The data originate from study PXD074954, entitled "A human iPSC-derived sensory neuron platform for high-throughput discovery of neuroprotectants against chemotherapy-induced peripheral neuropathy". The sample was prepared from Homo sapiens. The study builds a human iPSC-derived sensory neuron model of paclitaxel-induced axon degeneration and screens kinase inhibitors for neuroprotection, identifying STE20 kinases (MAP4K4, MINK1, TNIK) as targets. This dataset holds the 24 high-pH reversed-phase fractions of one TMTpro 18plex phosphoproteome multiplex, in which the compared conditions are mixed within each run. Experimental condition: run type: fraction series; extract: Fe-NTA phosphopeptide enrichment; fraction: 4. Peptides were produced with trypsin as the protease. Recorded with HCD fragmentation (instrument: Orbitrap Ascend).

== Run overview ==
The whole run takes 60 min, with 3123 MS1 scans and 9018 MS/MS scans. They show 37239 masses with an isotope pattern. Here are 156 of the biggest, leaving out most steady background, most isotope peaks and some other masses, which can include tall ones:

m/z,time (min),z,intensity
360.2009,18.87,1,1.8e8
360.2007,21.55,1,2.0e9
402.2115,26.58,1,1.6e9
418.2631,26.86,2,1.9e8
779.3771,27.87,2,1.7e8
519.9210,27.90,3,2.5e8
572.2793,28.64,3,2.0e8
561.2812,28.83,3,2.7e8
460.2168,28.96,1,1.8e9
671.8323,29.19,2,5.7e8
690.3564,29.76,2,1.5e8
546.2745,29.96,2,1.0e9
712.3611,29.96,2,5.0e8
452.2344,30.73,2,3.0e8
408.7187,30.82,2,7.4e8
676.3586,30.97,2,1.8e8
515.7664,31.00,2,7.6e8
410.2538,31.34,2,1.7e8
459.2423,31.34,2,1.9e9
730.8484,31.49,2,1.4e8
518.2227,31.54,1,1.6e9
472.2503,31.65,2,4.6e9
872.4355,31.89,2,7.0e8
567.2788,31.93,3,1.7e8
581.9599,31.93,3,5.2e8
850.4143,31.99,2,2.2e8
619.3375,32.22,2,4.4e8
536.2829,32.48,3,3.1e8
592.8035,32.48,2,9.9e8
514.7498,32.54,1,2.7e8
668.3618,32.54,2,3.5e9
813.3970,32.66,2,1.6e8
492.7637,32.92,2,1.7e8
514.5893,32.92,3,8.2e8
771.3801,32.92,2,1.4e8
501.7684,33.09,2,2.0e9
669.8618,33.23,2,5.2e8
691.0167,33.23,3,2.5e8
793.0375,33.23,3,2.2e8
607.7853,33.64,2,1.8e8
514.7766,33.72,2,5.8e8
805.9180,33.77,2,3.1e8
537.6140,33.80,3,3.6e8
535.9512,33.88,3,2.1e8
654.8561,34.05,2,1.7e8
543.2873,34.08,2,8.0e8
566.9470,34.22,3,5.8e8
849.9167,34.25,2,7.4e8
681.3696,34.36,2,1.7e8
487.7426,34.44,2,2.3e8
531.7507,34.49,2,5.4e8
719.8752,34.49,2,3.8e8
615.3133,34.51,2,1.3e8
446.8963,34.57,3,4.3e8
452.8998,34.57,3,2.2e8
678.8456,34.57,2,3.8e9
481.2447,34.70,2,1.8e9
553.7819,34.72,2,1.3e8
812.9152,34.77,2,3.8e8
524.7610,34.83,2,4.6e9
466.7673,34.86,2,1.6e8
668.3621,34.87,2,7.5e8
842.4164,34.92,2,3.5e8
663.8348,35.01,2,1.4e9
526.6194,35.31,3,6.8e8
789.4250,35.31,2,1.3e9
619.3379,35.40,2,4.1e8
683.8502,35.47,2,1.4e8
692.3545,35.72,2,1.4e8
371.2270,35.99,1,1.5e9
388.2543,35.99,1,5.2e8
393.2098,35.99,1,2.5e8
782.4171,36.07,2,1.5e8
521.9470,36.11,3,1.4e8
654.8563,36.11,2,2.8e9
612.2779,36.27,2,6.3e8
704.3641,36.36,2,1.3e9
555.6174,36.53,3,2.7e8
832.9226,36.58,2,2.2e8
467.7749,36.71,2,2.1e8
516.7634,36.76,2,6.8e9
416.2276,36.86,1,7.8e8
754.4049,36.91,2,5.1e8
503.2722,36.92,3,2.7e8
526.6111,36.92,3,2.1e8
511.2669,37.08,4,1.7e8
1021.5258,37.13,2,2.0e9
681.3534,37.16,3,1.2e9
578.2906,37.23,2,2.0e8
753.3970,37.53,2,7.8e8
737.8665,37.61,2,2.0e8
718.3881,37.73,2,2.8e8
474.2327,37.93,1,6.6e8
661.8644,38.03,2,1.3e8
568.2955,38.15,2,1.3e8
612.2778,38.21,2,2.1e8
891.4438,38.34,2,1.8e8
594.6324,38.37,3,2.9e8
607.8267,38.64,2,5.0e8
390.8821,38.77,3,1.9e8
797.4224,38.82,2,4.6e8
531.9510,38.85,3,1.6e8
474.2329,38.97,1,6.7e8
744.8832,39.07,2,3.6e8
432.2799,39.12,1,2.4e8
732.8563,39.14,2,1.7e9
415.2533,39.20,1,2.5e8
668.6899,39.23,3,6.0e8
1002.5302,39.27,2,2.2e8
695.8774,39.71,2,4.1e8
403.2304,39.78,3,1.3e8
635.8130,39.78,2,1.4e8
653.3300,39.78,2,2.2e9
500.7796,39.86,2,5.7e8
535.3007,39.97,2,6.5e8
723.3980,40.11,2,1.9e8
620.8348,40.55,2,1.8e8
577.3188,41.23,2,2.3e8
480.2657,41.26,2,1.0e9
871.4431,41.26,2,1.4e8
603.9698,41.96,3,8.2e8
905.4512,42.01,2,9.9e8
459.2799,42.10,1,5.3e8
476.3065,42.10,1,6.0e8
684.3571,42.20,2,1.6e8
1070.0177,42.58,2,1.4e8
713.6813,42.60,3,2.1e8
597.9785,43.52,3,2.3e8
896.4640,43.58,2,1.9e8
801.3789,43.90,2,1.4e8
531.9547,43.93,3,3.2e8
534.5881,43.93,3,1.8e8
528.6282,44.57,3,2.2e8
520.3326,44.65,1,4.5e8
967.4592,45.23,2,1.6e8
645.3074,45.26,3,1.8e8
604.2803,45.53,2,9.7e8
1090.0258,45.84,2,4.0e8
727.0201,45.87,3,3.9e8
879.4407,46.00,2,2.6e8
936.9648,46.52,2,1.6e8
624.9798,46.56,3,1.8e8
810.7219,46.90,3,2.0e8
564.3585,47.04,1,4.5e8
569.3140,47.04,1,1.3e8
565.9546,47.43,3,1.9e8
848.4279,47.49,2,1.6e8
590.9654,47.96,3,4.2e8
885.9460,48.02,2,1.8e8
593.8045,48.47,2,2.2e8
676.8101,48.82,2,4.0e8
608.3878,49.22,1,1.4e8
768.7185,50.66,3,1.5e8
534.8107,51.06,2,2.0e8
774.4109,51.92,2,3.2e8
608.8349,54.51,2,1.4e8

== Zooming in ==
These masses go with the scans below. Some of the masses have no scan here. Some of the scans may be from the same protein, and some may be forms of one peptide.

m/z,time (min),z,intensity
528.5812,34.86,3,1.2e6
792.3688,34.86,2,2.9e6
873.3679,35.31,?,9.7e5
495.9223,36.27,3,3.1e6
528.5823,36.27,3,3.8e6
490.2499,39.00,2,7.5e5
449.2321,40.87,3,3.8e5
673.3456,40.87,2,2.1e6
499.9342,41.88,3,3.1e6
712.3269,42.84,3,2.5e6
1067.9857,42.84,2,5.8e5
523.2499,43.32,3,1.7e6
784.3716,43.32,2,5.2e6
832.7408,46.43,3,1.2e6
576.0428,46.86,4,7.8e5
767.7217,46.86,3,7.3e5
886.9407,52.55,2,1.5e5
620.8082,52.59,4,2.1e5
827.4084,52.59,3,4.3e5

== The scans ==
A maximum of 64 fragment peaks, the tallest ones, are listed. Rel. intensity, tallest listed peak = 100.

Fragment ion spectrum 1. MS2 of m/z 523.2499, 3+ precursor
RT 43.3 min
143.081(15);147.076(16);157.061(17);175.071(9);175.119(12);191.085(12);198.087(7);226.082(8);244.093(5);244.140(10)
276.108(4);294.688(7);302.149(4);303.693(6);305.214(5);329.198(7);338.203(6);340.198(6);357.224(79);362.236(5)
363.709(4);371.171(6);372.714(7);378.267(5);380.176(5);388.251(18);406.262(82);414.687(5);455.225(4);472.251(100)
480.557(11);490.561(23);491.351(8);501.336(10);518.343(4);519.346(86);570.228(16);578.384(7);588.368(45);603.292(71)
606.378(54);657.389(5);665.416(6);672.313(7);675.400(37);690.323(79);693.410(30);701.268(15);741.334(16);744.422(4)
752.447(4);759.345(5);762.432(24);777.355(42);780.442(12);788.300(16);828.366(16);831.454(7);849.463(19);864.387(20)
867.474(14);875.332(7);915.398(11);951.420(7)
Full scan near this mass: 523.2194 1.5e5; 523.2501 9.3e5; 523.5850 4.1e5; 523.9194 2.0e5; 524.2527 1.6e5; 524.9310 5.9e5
Explained peaks: 175.119 y1 +R, 570.228 y4 +DLS[Phospho], 701.268 y5 +M, 788.300 y6 +S, 875.332 y7 +S, 406.262 b1 +[TMTpro]-T, 519.346 b2 +L, 606.378 b3 +S, 693.410 b4 +S, 780.442 b5 +S, 867.474 b6 +S, 244.140 y2-H3PO4, 357.224 y3-H3PO4, 472.251 y4-H3PO4, 603.292 y5-H3PO4, 302.149 y5-H3PO4++, 690.323 y6-H3PO4, 777.355 y7-H3PO4, 864.387 y8-H3PO4, 951.420 y9-H3PO4, 501.336 b2-H2O, 588.368 b3-H2O, 675.400 b4-H2O, 762.432 b5-H2O, 849.463 b6-H2O, 378.267 a1, 491.351 a2, 578.384 a3, 665.416 a4, 752.447 a5, 147.076 int(SS-CO), 157.061 int(SS-H2O), 175.071 int(SS), 305.214 tag ion
Call: [TMTpro]-TLSSSSMDLS[Phospho]R [99%]

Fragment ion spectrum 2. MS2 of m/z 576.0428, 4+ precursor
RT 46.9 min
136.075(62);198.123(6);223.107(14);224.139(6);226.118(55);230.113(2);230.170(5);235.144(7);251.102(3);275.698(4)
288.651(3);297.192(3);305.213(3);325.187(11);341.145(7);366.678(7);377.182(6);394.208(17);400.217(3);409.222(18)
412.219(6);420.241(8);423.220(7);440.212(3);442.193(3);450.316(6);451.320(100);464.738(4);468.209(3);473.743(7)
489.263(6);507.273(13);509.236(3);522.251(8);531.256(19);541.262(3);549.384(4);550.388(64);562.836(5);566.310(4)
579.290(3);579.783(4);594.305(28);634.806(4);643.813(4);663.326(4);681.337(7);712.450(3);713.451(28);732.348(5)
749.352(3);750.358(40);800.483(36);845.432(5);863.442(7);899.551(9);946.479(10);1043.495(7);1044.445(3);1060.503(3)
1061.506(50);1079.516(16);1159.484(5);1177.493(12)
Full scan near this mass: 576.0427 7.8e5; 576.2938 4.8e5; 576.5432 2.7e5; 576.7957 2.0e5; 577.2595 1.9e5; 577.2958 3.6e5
Explained peaks: 451.320 y1 +K[TMTpro], 550.388 y2 +V, 275.698 y2++, 713.451 y3 +Y, 800.483 y4 +S, 899.551 y5 +V, 562.836 y7++ +PQ, 420.241 b1 +[TMTpro]-D, 507.273 b2 +S, 594.305 b3 +S, 681.337 b4 +S, 1177.493 b8, 845.432 y12-H2O++, 489.263 b2-H2O, 663.326 b4-H2O, 750.358 b5-H3PO4, 863.442 b6-H3PO4, 1079.516 b8-H3PO4, 1159.484 b8-H2O, 566.310 a3, 198.123 int(PQ-CO), 223.107 int(SY-CO), 226.118 int(PQ), 251.102 int(SY), 325.187 int(PQV), 341.145 int(DPQ), 412.219 int(PQVS), 440.212 int(DPQV), 442.193 int(TDPQ), 136.075 imm. Y, 305.213 tag ion
Call: [TMTpro]-DSSSS[Phospho]LTDPQVSYVK[TMTpro] [85%] / [TMTpro]-DSSS[Phospho]SLTDPQVSYVK[TMTpro] [10%] / [TMTpro]-DSSSSLT[Phospho]DPQVSYVK[TMTpro] [5%]

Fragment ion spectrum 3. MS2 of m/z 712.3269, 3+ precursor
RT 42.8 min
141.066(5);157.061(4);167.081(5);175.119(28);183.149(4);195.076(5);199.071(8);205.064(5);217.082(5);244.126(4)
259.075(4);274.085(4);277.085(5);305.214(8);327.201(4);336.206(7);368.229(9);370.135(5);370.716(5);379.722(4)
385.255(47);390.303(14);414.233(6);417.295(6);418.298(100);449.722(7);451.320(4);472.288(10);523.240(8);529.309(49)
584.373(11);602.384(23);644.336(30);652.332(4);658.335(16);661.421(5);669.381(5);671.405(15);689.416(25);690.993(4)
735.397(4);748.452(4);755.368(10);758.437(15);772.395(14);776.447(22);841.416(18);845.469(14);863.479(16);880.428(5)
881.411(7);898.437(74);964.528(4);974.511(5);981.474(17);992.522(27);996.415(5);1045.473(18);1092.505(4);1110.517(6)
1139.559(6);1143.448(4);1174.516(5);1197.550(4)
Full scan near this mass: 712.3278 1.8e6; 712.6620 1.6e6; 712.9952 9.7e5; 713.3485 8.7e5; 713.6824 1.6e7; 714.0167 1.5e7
Explained peaks: 175.119 y1 +R, 385.255 y3 +PL, 472.288 y4 +S, 529.309 y5 +G, 644.336 y6 +D, 772.395 y7 +Q, 996.415 y9 +GS[Phospho], 1143.448 y10 +M[Oxidation], 418.298 b1 +[TMTpro]-L, 602.384 b3 +PS, 689.416 b4 +S, 776.447 b5 +S, 863.479 b6 +S, 992.522 b7 +E, 1139.559 b8 +M[Oxidation], 368.229 y3-NH3, 755.368 y7-NH3, 841.416 y8-H3PO4, 898.437 y9-H3PO4, 449.722 y9-H3PO4++, 1045.473 y10-H3PO4, 523.240 y10-H3PO4++, 1174.516 y11-H3PO4, 584.373 b3-H2O, 671.405 b4-H2O, 758.437 b5-H2O, 845.469 b6-H2O, 974.511 b7-H2O, 390.303 a1, 661.421 a4, 748.452 a5, 964.528 a7, 690.993 precursor-CH4SO+++, 199.071 int(SE-H2O), 205.064 int(M[Oxidation]G), 217.082 int(SE), 259.075 int(EM[Oxidation]-H2O), 277.085 int(EM[Oxidation]), 305.214 tag ion
Call: [TMTpro]-LPSSSSEM[Oxidation]GS[Phospho]QDGSPLR [99%]

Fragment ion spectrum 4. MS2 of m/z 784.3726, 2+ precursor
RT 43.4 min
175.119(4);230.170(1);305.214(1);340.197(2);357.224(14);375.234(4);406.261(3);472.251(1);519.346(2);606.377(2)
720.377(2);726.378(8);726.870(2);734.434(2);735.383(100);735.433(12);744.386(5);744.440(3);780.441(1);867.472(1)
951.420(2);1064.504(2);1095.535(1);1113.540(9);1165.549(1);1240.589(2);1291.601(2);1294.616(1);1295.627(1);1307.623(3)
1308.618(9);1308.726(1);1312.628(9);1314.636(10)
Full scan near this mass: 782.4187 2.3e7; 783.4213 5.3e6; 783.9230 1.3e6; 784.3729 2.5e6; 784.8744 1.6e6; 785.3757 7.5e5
The same neutral mass as scan 1, in a different charge state and at about the same time. The peaks in common include that scan's b1, b2, b3, b5, b6 and y1.
Explained peaks: 175.119 y1 +R, 406.261 b1 +[TMTpro]-T, 519.346 b2 +L, 606.377 b3 +S, 780.441 b5 +SS, 867.472 b6 +S, 1113.540 b8 +MD, 357.224 y3-H3PO4, 472.251 y4-H3PO4, 951.420 y9-H3PO4, 1064.504 y10-H3PO4, 1095.535 b8-H2O, 735.383 precursor-H3PO4++, 305.214 tag ion
Call: [TMTpro]-TLSSSSMDLS[Phospho]R [99%]

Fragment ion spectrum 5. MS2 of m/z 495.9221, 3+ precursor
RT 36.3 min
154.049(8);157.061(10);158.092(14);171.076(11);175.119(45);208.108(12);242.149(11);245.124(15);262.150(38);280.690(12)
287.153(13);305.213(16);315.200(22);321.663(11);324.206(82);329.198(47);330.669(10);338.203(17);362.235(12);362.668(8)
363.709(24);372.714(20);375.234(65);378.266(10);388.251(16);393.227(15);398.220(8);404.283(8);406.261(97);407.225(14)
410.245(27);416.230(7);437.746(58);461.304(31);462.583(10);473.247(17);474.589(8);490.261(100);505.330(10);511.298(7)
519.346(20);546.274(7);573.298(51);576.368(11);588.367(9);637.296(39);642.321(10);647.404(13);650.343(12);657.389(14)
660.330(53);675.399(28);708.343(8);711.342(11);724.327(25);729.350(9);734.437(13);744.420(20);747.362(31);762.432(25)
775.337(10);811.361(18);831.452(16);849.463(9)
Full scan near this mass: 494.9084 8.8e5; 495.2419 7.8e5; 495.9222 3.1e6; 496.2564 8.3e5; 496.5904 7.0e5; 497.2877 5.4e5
Relative to scan 1, this peptide measures about 81.98 Da lighter. Shared peaks include that scan's b1, b2 and y1.
Explained peaks: 175.119 y1 +R, 262.150 y2 +S, 375.234 y3 +L, 490.261 y4 +D, 637.296 y5 +M[Oxidation], 724.327 y6 +S, 362.668 y6++, 811.361 y7 +S, 406.261 b1 +[TMTpro]-T, 519.346 b2 +L, 588.367 b3 +S[Dehydrated], 675.399 b4 +S, 762.432 b5 +S, 849.463 b6 +S, 158.092 y1-NH3, 245.124 y2-NH3, 573.298 y5-CH4SO, 660.330 y6-CH4SO, 330.669 y6-CH4SO++, 747.362 y7-CH4SO, 657.389 b4-H2O, 744.420 b5-H2O, 831.452 b6-H2O, 378.266 a1, 647.404 a4, 734.437 a5, 474.589 precursor-CH4SO+++, 157.061 int(S[Dehydrated]S), 305.213 tag ion
Call: [TMTpro]-TLS[Dehydrated]SSSM[Oxidation]DLSR [60%] / [TMTpro]-TLSS[Dehydrated]SSM[Oxidation]DLSR [25%]

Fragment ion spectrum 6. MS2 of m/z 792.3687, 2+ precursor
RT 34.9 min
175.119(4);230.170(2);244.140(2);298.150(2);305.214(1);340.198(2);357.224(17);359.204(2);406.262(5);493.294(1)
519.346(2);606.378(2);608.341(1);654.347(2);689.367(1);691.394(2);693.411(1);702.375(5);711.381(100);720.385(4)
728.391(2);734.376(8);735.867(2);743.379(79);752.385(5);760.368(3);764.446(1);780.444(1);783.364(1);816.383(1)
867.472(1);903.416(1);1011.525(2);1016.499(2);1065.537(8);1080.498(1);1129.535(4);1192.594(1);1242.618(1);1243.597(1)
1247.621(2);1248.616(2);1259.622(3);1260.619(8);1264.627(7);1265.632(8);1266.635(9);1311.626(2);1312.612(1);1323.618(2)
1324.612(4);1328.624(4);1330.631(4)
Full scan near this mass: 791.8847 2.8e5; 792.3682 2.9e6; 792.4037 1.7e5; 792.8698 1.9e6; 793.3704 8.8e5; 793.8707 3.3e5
Relative to scan 4, the neutral mass is about 15.99 Da heavier. Recurring here: scan 4's b1, b2, b3, b5, b6 and y1. Shifted by that mass: that scan's b8 to 1129.535.
Explained peaks: 175.119 y1 +R, 406.262 b1 +[TMTpro]-T, 519.346 b2 +L, 606.378 b3 +S, 693.411 b4 +S, 780.444 b5 +S, 867.472 b6 +S, 1129.535 b8 +M[Oxidation]D, 1242.618 b9 +L, 244.140 y2-H3PO4, 357.224 y3-H3PO4, 1080.498 y10-H3PO4, 1065.537 b8-CH4SO, 743.379 precursor-H3PO4++, 760.368 precursor-CH4SO++, 783.364 precursor-H2O++, 305.214 tag ion
Call: [TMTpro]-TLSSSSM[Oxidation]DLS[Phospho]R [99%]

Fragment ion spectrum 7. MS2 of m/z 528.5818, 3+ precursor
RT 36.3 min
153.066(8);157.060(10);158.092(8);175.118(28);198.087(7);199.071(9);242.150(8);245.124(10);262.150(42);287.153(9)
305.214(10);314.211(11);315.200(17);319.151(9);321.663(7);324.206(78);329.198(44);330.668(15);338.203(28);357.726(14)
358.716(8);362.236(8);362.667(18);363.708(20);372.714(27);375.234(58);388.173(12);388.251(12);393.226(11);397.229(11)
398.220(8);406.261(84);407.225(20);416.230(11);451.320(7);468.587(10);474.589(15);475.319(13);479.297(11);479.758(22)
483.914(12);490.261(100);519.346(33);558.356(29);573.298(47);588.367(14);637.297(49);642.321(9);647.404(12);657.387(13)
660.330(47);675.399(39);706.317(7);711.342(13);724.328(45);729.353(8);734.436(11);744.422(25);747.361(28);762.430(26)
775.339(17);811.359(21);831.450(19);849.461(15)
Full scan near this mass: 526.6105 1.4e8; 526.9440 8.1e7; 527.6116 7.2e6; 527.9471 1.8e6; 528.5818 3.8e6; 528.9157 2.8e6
Same neutral mass as scan 6, in a different charge state. A modification may sit on another residue here, which would move the fragments between the two sites. Recurring here: scan 6's b1, b2 and y1.
Explained peaks: 175.118 y1 +R, 262.150 y2 +S, 375.234 y3 +L, 490.261 y4 +D, 637.297 y5 +M[Oxidation], 319.151 y5++, 724.328 y6 +S, 362.667 y6++, 811.359 y7 +S, 406.261 b1 +[TMTpro]-T, 519.346 b2 +L, 158.092 y1-NH3, 245.124 y2-NH3, 573.298 y5-CH4SO, 287.153 y5-CH4SO++, 660.330 y6-CH4SO, 706.317 y6-H2O, 330.668 y6-CH4SO++, 747.361 y7-CH4SO, 588.367 b3-H3PO4, 675.399 b4-H3PO4, 762.430 b5-H3PO4, 849.461 b6-H3PO4, 305.214 tag ion
Call: [TMTpro]-TLS[Phospho]SSSM[Oxidation]DLSR [85%] / [TMTpro]-TLSS[Phospho]SSM[Oxidation]DLSR [15%]

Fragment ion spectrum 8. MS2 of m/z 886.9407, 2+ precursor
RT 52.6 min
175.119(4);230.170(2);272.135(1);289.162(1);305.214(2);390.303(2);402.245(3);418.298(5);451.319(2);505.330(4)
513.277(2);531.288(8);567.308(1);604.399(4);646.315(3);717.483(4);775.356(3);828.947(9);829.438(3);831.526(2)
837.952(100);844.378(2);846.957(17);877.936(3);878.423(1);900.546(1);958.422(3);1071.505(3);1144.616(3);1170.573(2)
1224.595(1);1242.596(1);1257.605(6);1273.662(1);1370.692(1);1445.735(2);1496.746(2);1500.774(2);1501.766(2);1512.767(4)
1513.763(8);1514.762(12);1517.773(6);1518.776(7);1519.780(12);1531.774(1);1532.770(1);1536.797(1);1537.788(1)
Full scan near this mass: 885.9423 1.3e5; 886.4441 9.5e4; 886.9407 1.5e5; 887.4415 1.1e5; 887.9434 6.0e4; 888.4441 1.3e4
Explained peaks: 175.119 y1 +R, 289.162 y2 +N, 402.245 y3 +L, 531.288 y4 +E, 646.315 y5 +D, 775.356 y6 +E, 418.298 b1 +[TMTpro]-L, 505.330 b2 +S, 604.399 b3 +V, 717.483 b4 +L, 831.526 b5 +N, 1242.596 b8 +S[Phospho]ED, 272.135 y2-NH3, 513.277 y4-H2O, 844.378 y7-H3PO4, 958.422 y8-H3PO4, 1071.505 y9-H3PO4, 1170.573 y10-H3PO4, 1257.605 y11-H3PO4, 900.546 b6-H3PO4, 1144.616 b8-H3PO4, 1273.662 b9-H3PO4, 1500.774 b11-H3PO4, 390.303 a1, 837.952 precursor-H3PO4++, 877.936 precursor-H2O++, 878.423 precursor-NH3++, 305.214 tag ion, 1501.766 b11-H3PO4 iso1
Call: [TMTpro]-LSVLNS[Phospho]EDELNR [99%]

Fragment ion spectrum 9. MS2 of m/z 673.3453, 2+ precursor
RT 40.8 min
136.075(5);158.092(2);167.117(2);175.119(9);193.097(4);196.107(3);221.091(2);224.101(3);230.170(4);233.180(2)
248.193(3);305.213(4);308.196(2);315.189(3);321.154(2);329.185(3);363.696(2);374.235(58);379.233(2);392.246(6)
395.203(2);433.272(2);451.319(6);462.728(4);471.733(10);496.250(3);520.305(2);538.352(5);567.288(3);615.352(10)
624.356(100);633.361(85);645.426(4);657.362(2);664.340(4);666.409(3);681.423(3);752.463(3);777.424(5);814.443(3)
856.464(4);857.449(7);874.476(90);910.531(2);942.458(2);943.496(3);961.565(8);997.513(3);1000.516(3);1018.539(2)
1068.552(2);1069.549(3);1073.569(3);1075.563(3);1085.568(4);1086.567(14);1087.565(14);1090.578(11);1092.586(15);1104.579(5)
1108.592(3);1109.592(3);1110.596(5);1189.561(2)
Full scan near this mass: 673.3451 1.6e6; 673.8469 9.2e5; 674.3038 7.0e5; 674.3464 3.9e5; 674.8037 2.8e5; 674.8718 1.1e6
Explained peaks: 175.119 y1 +R, 395.203 y3 +GY, 496.250 y4 +T, 567.288 y5 +A, 777.424 y7 +PL, 874.476 y8 +P, 158.092 y1-NH3, 321.154 y2-NH3, 856.464 y8-H2O, 857.449 y8-NH3, 681.423 b4-H3PO4, 752.463 b5-H3PO4, 910.531 b7-H3PO4, 624.356 precursor-H3PO4++, 664.340 precursor-H2O++, 193.097 int(GY-CO), 221.091 int(GY), 308.196 int(PPL), 379.233 int(PPLA), 136.075 imm. Y, 305.213 tag ion
Call: [TMTpro]-S[Phospho]PPLATGYR [99%]

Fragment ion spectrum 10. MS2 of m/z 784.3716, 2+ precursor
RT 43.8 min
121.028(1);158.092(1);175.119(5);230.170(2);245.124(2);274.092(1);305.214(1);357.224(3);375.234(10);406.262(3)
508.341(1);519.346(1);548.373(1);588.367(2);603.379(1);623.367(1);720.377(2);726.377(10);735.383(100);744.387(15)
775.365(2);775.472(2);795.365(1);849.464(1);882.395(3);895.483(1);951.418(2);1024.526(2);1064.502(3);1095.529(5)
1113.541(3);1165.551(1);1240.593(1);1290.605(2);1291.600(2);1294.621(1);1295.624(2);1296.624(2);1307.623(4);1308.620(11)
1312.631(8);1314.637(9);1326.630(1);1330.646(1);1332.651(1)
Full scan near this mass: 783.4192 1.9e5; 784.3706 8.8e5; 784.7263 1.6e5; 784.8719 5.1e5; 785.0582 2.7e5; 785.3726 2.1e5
The same neutral mass as scan 1, at another charge and at about the same time. A modification may sit on another residue here, which would move the fragments between the two sites. Shared peaks include scan 1's b1, b2 and y1.
Explained peaks: 175.119 y1 +R, 375.234 y3 +LS, 795.365 y7, 882.395 y8 +S, 406.262 b1 +[TMTpro]-T, 519.346 b2 +L, 158.092 y1-NH3, 245.124 y2-NH3, 357.224 y3-H2O, 951.418 y9-H3PO4, 1064.502 y10-H3PO4, 588.367 b3-H3PO4, 849.464 b6-H3PO4, 1095.529 b8-H3PO4, 735.383 precursor-H3PO4++, 775.365 precursor-H2O++, 305.214 tag ion
Call: [TMTpro]-TLS[Phospho]SSSMDLSR [98%]

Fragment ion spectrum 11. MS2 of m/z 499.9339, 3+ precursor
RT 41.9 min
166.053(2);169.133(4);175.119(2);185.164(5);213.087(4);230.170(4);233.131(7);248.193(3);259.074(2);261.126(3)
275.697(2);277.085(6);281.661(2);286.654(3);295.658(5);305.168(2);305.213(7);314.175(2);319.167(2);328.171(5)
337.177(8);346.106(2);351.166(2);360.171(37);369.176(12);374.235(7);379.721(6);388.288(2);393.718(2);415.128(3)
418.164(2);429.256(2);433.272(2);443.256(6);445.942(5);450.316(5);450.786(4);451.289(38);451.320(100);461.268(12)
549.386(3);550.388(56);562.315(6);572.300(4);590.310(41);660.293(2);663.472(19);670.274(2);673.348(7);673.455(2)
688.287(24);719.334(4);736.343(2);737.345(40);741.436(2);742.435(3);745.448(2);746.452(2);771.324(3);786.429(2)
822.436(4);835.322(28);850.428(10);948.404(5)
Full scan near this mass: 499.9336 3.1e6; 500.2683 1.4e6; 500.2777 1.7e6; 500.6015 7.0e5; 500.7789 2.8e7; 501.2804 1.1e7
Explained peaks: 451.320 y1 +K[TMTpro], 550.388 y2 +V, 275.697 y2++, 663.472 y3 +L, 688.287 b3 +[TMTpro]-S[Phospho]SE, 835.322 b4 +M[Oxidation], 948.404 b5 +L, 461.268 b2-H3PO4, 590.310 b3-H3PO4, 670.274 b3-H2O, 737.345 b4-H3PO4, 771.324 b4-CH4SO, 850.428 b5-H3PO4, 660.293 a3, 233.131 int(M[Oxidation]L-CO), 259.074 int(EM[Oxidation]-H2O), 261.126 int(M[Oxidation]L), 277.085 int(EM[Oxidation]), 305.213 tag ion
Call: [TMTpro]-S[Phospho]SEM[Oxidation]LVK[TMTpro] [70%] / [TMTpro]-SS[Phospho]EM[Oxidation]LVK[TMTpro] [30%]

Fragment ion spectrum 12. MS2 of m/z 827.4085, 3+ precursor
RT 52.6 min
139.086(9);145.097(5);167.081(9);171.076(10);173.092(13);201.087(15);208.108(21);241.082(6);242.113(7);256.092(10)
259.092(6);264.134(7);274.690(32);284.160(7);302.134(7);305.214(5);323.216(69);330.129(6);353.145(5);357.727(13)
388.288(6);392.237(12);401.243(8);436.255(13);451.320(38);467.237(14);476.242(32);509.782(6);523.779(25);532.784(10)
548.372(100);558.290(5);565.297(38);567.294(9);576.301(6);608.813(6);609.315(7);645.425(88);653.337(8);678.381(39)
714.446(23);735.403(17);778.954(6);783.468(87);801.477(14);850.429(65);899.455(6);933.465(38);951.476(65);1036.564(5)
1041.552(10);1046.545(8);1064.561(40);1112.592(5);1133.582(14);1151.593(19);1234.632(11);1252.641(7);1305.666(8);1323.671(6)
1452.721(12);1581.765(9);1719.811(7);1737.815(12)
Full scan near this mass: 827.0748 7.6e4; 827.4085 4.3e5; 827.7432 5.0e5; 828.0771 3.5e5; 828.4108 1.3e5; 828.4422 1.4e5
Explained peaks: 451.320 y1 +K[TMTpro], 548.372 y2 +P, 274.690 y2++, 645.425 y3 +P, 323.216 y3++, 899.455 y5 +SS[Phospho], 436.255 b1 +[TMTpro]-M, 565.297 b2 +E, 678.381 b3 +I, 735.403 b4 +G, 850.429 b5 +D, 951.476 b6 +T, 1064.561 b7 +L, 1151.593 b8 +S, 1252.641 b9 +T, 1323.671 b10 +A, 1452.721 b11 +E, 1581.765 b12 +E, 714.446 y4-H3PO4, 357.727 y4-H3PO4++, 801.477 y5-H3PO4, 401.243 y5-H3PO4++, 933.465 b6-H2O, 1046.545 b7-H2O, 1133.582 b8-H2O, 1234.632 b9-H2O, 1305.666 b10-H2O, 1737.815 b14-H3PO4, 1036.564 a7, 145.097 int(TA-CO), 173.092 int(TA), 201.087 int(AE), 241.082 int(EE-H2O), 259.092 int(EE), 302.134 int(TAE), 330.129 int(AEE), 305.214 tag ion
Call: [TMTpro]-MEIGDTLSTAEESS[Phospho]PPK[TMTpro] [98%]

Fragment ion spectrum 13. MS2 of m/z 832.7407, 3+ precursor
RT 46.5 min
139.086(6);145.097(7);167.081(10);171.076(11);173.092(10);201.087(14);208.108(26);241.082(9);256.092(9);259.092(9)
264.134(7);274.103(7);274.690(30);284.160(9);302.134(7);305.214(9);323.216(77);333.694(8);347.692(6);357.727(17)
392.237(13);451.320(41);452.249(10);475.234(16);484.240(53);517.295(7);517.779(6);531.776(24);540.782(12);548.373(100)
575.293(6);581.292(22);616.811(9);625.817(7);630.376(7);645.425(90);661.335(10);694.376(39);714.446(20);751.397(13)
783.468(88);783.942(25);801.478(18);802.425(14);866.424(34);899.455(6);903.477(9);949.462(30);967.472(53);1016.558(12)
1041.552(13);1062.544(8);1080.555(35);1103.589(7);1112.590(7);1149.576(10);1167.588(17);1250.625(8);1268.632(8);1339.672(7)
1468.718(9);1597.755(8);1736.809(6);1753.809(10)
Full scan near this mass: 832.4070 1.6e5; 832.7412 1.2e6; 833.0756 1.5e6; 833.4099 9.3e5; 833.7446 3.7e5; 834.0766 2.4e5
Compared with scan 12, this peptide measures about 16.00 Da heavier. Recurring here: that scan's y1, y2, y2++, y3, y3++ and y5. Shifted by that mass: scan 12's b1 to 452.249, b2 to 581.292, b3 to 694.376, b4 to 751.397, b5 to 866.424.
Explained peaks: 451.320 y1 +K[TMTpro], 548.373 y2 +P, 274.690 y2++, 645.425 y3 +P, 323.216 y3++, 899.455 y5 +SS[Phospho], 452.249 b1 +[TMTpro]-M[Oxidation], 581.292 b2 +E, 694.376 b3 +I, 751.397 b4 +G, 866.424 b5 +D, 967.472 b6 +T, 1080.555 b7 +L, 1167.588 b8 +S, 1268.632 b9 +T, 1339.672 b10 +A, 1468.718 b11 +E, 1597.755 b12 +E, 714.446 y4-H3PO4, 357.727 y4-H3PO4++, 801.478 y5-H3PO4, 517.295 b2-CH4SO, 630.376 b3-CH4SO, 802.425 b5-CH4SO, 903.477 b6-CH4SO, 949.462 b6-H2O, 1016.558 b7-CH4SO, 1062.544 b7-H2O, 1103.589 b8-CH4SO, 1149.576 b8-H2O, 1250.625 b9-H2O, 1753.809 b14-H3PO4, 145.097 int(TA-CO), 173.092 int(TA), 201.087 int(AE), 241.082 int(EE-H2O), 256.092 int(GDT-H2O), 259.092 int(EE), 274.103 int(GDT), 302.134 int(TAE), 305.214 tag ion
Call: [TMTpro]-M[Oxidation]EIGDTLSTAEESS[Phospho]PPK[TMTpro] [98%]

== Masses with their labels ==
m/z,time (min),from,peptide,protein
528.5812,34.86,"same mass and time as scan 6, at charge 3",[TMTpro]-TLSSSSM[Oxidation]DLS[Phospho]R,KLC2
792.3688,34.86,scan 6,[TMTpro]-TLSSSSM[Oxidation]DLS[Phospho]R,KLC2
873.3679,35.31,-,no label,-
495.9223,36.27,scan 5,[TMTpro]-TLS[Dehydrated]SSSM[Oxidation]DLSR (site uncertain),KLC2
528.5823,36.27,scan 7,[TMTpro]-TLS[Phospho]SSSM[Oxidation]DLSR (site uncertain),KLC2
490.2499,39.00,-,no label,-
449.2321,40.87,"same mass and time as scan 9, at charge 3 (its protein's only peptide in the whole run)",[TMTpro]-S[Phospho]PPLATGYR,RBM23 (rests on one peptide)
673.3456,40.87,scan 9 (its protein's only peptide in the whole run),[TMTpro]-S[Phospho]PPLATGYR,RBM23 (rests on one peptide)
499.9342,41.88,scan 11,[TMTpro]-S[Phospho]SEM[Oxidation]LVK[TMTpro] (site uncertain),KLC2
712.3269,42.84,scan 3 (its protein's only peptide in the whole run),[TMTpro]-LPSSSSEM[Oxidation]GS[Phospho]QDGSPLR,GGT7 (rests on one peptide)
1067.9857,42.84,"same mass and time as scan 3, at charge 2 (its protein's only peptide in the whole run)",[TMTpro]-LPSSSSEM[Oxidation]GS[Phospho]QDGSPLR,GGT7 (rests on one peptide)
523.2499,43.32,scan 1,[TMTpro]-TLSSSSMDLS[Phospho]R,KLC2
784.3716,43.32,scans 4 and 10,[TMTpro]-TLSSSSMDLS[Phospho]R,KLC2
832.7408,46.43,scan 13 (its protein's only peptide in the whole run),[TMTpro]-M[Oxidation]EIGDTLSTAEESS[Phospho]PPK[TMTpro],SETD2 (rests on one peptide)
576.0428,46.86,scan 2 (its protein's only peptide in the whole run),[TMTpro]-DSSSS[Phospho]LTDPQVSYVK[TMTpro] (site uncertain),FARP2 (rests on one peptide)
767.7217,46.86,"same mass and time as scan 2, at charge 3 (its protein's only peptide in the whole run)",[TMTpro]-DSSSS[Phospho]LTDPQVSYVK[TMTpro] (site uncertain),FARP2 (rests on one peptide)
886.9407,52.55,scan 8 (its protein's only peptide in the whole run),[TMTpro]-LSVLNS[Phospho]EDELNR,SPEN (rests on one peptide)
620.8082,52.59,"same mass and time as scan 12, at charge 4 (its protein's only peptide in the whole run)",[TMTpro]-MEIGDTLSTAEESS[Phospho]PPK[TMTpro],SETD2 (rests on one peptide)
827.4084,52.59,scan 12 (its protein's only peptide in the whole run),[TMTpro]-MEIGDTLSTAEESS[Phospho]PPK[TMTpro],SETD2 (rests on one peptide)

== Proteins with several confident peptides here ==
- Scans 1, 4, 5, 6, 7, 10 and 11: 2 peptides of Kinesin light chain 2 (KLC2, Q9H0B6). These scans cover residues 556-562 and 606-616 of its 622 residues.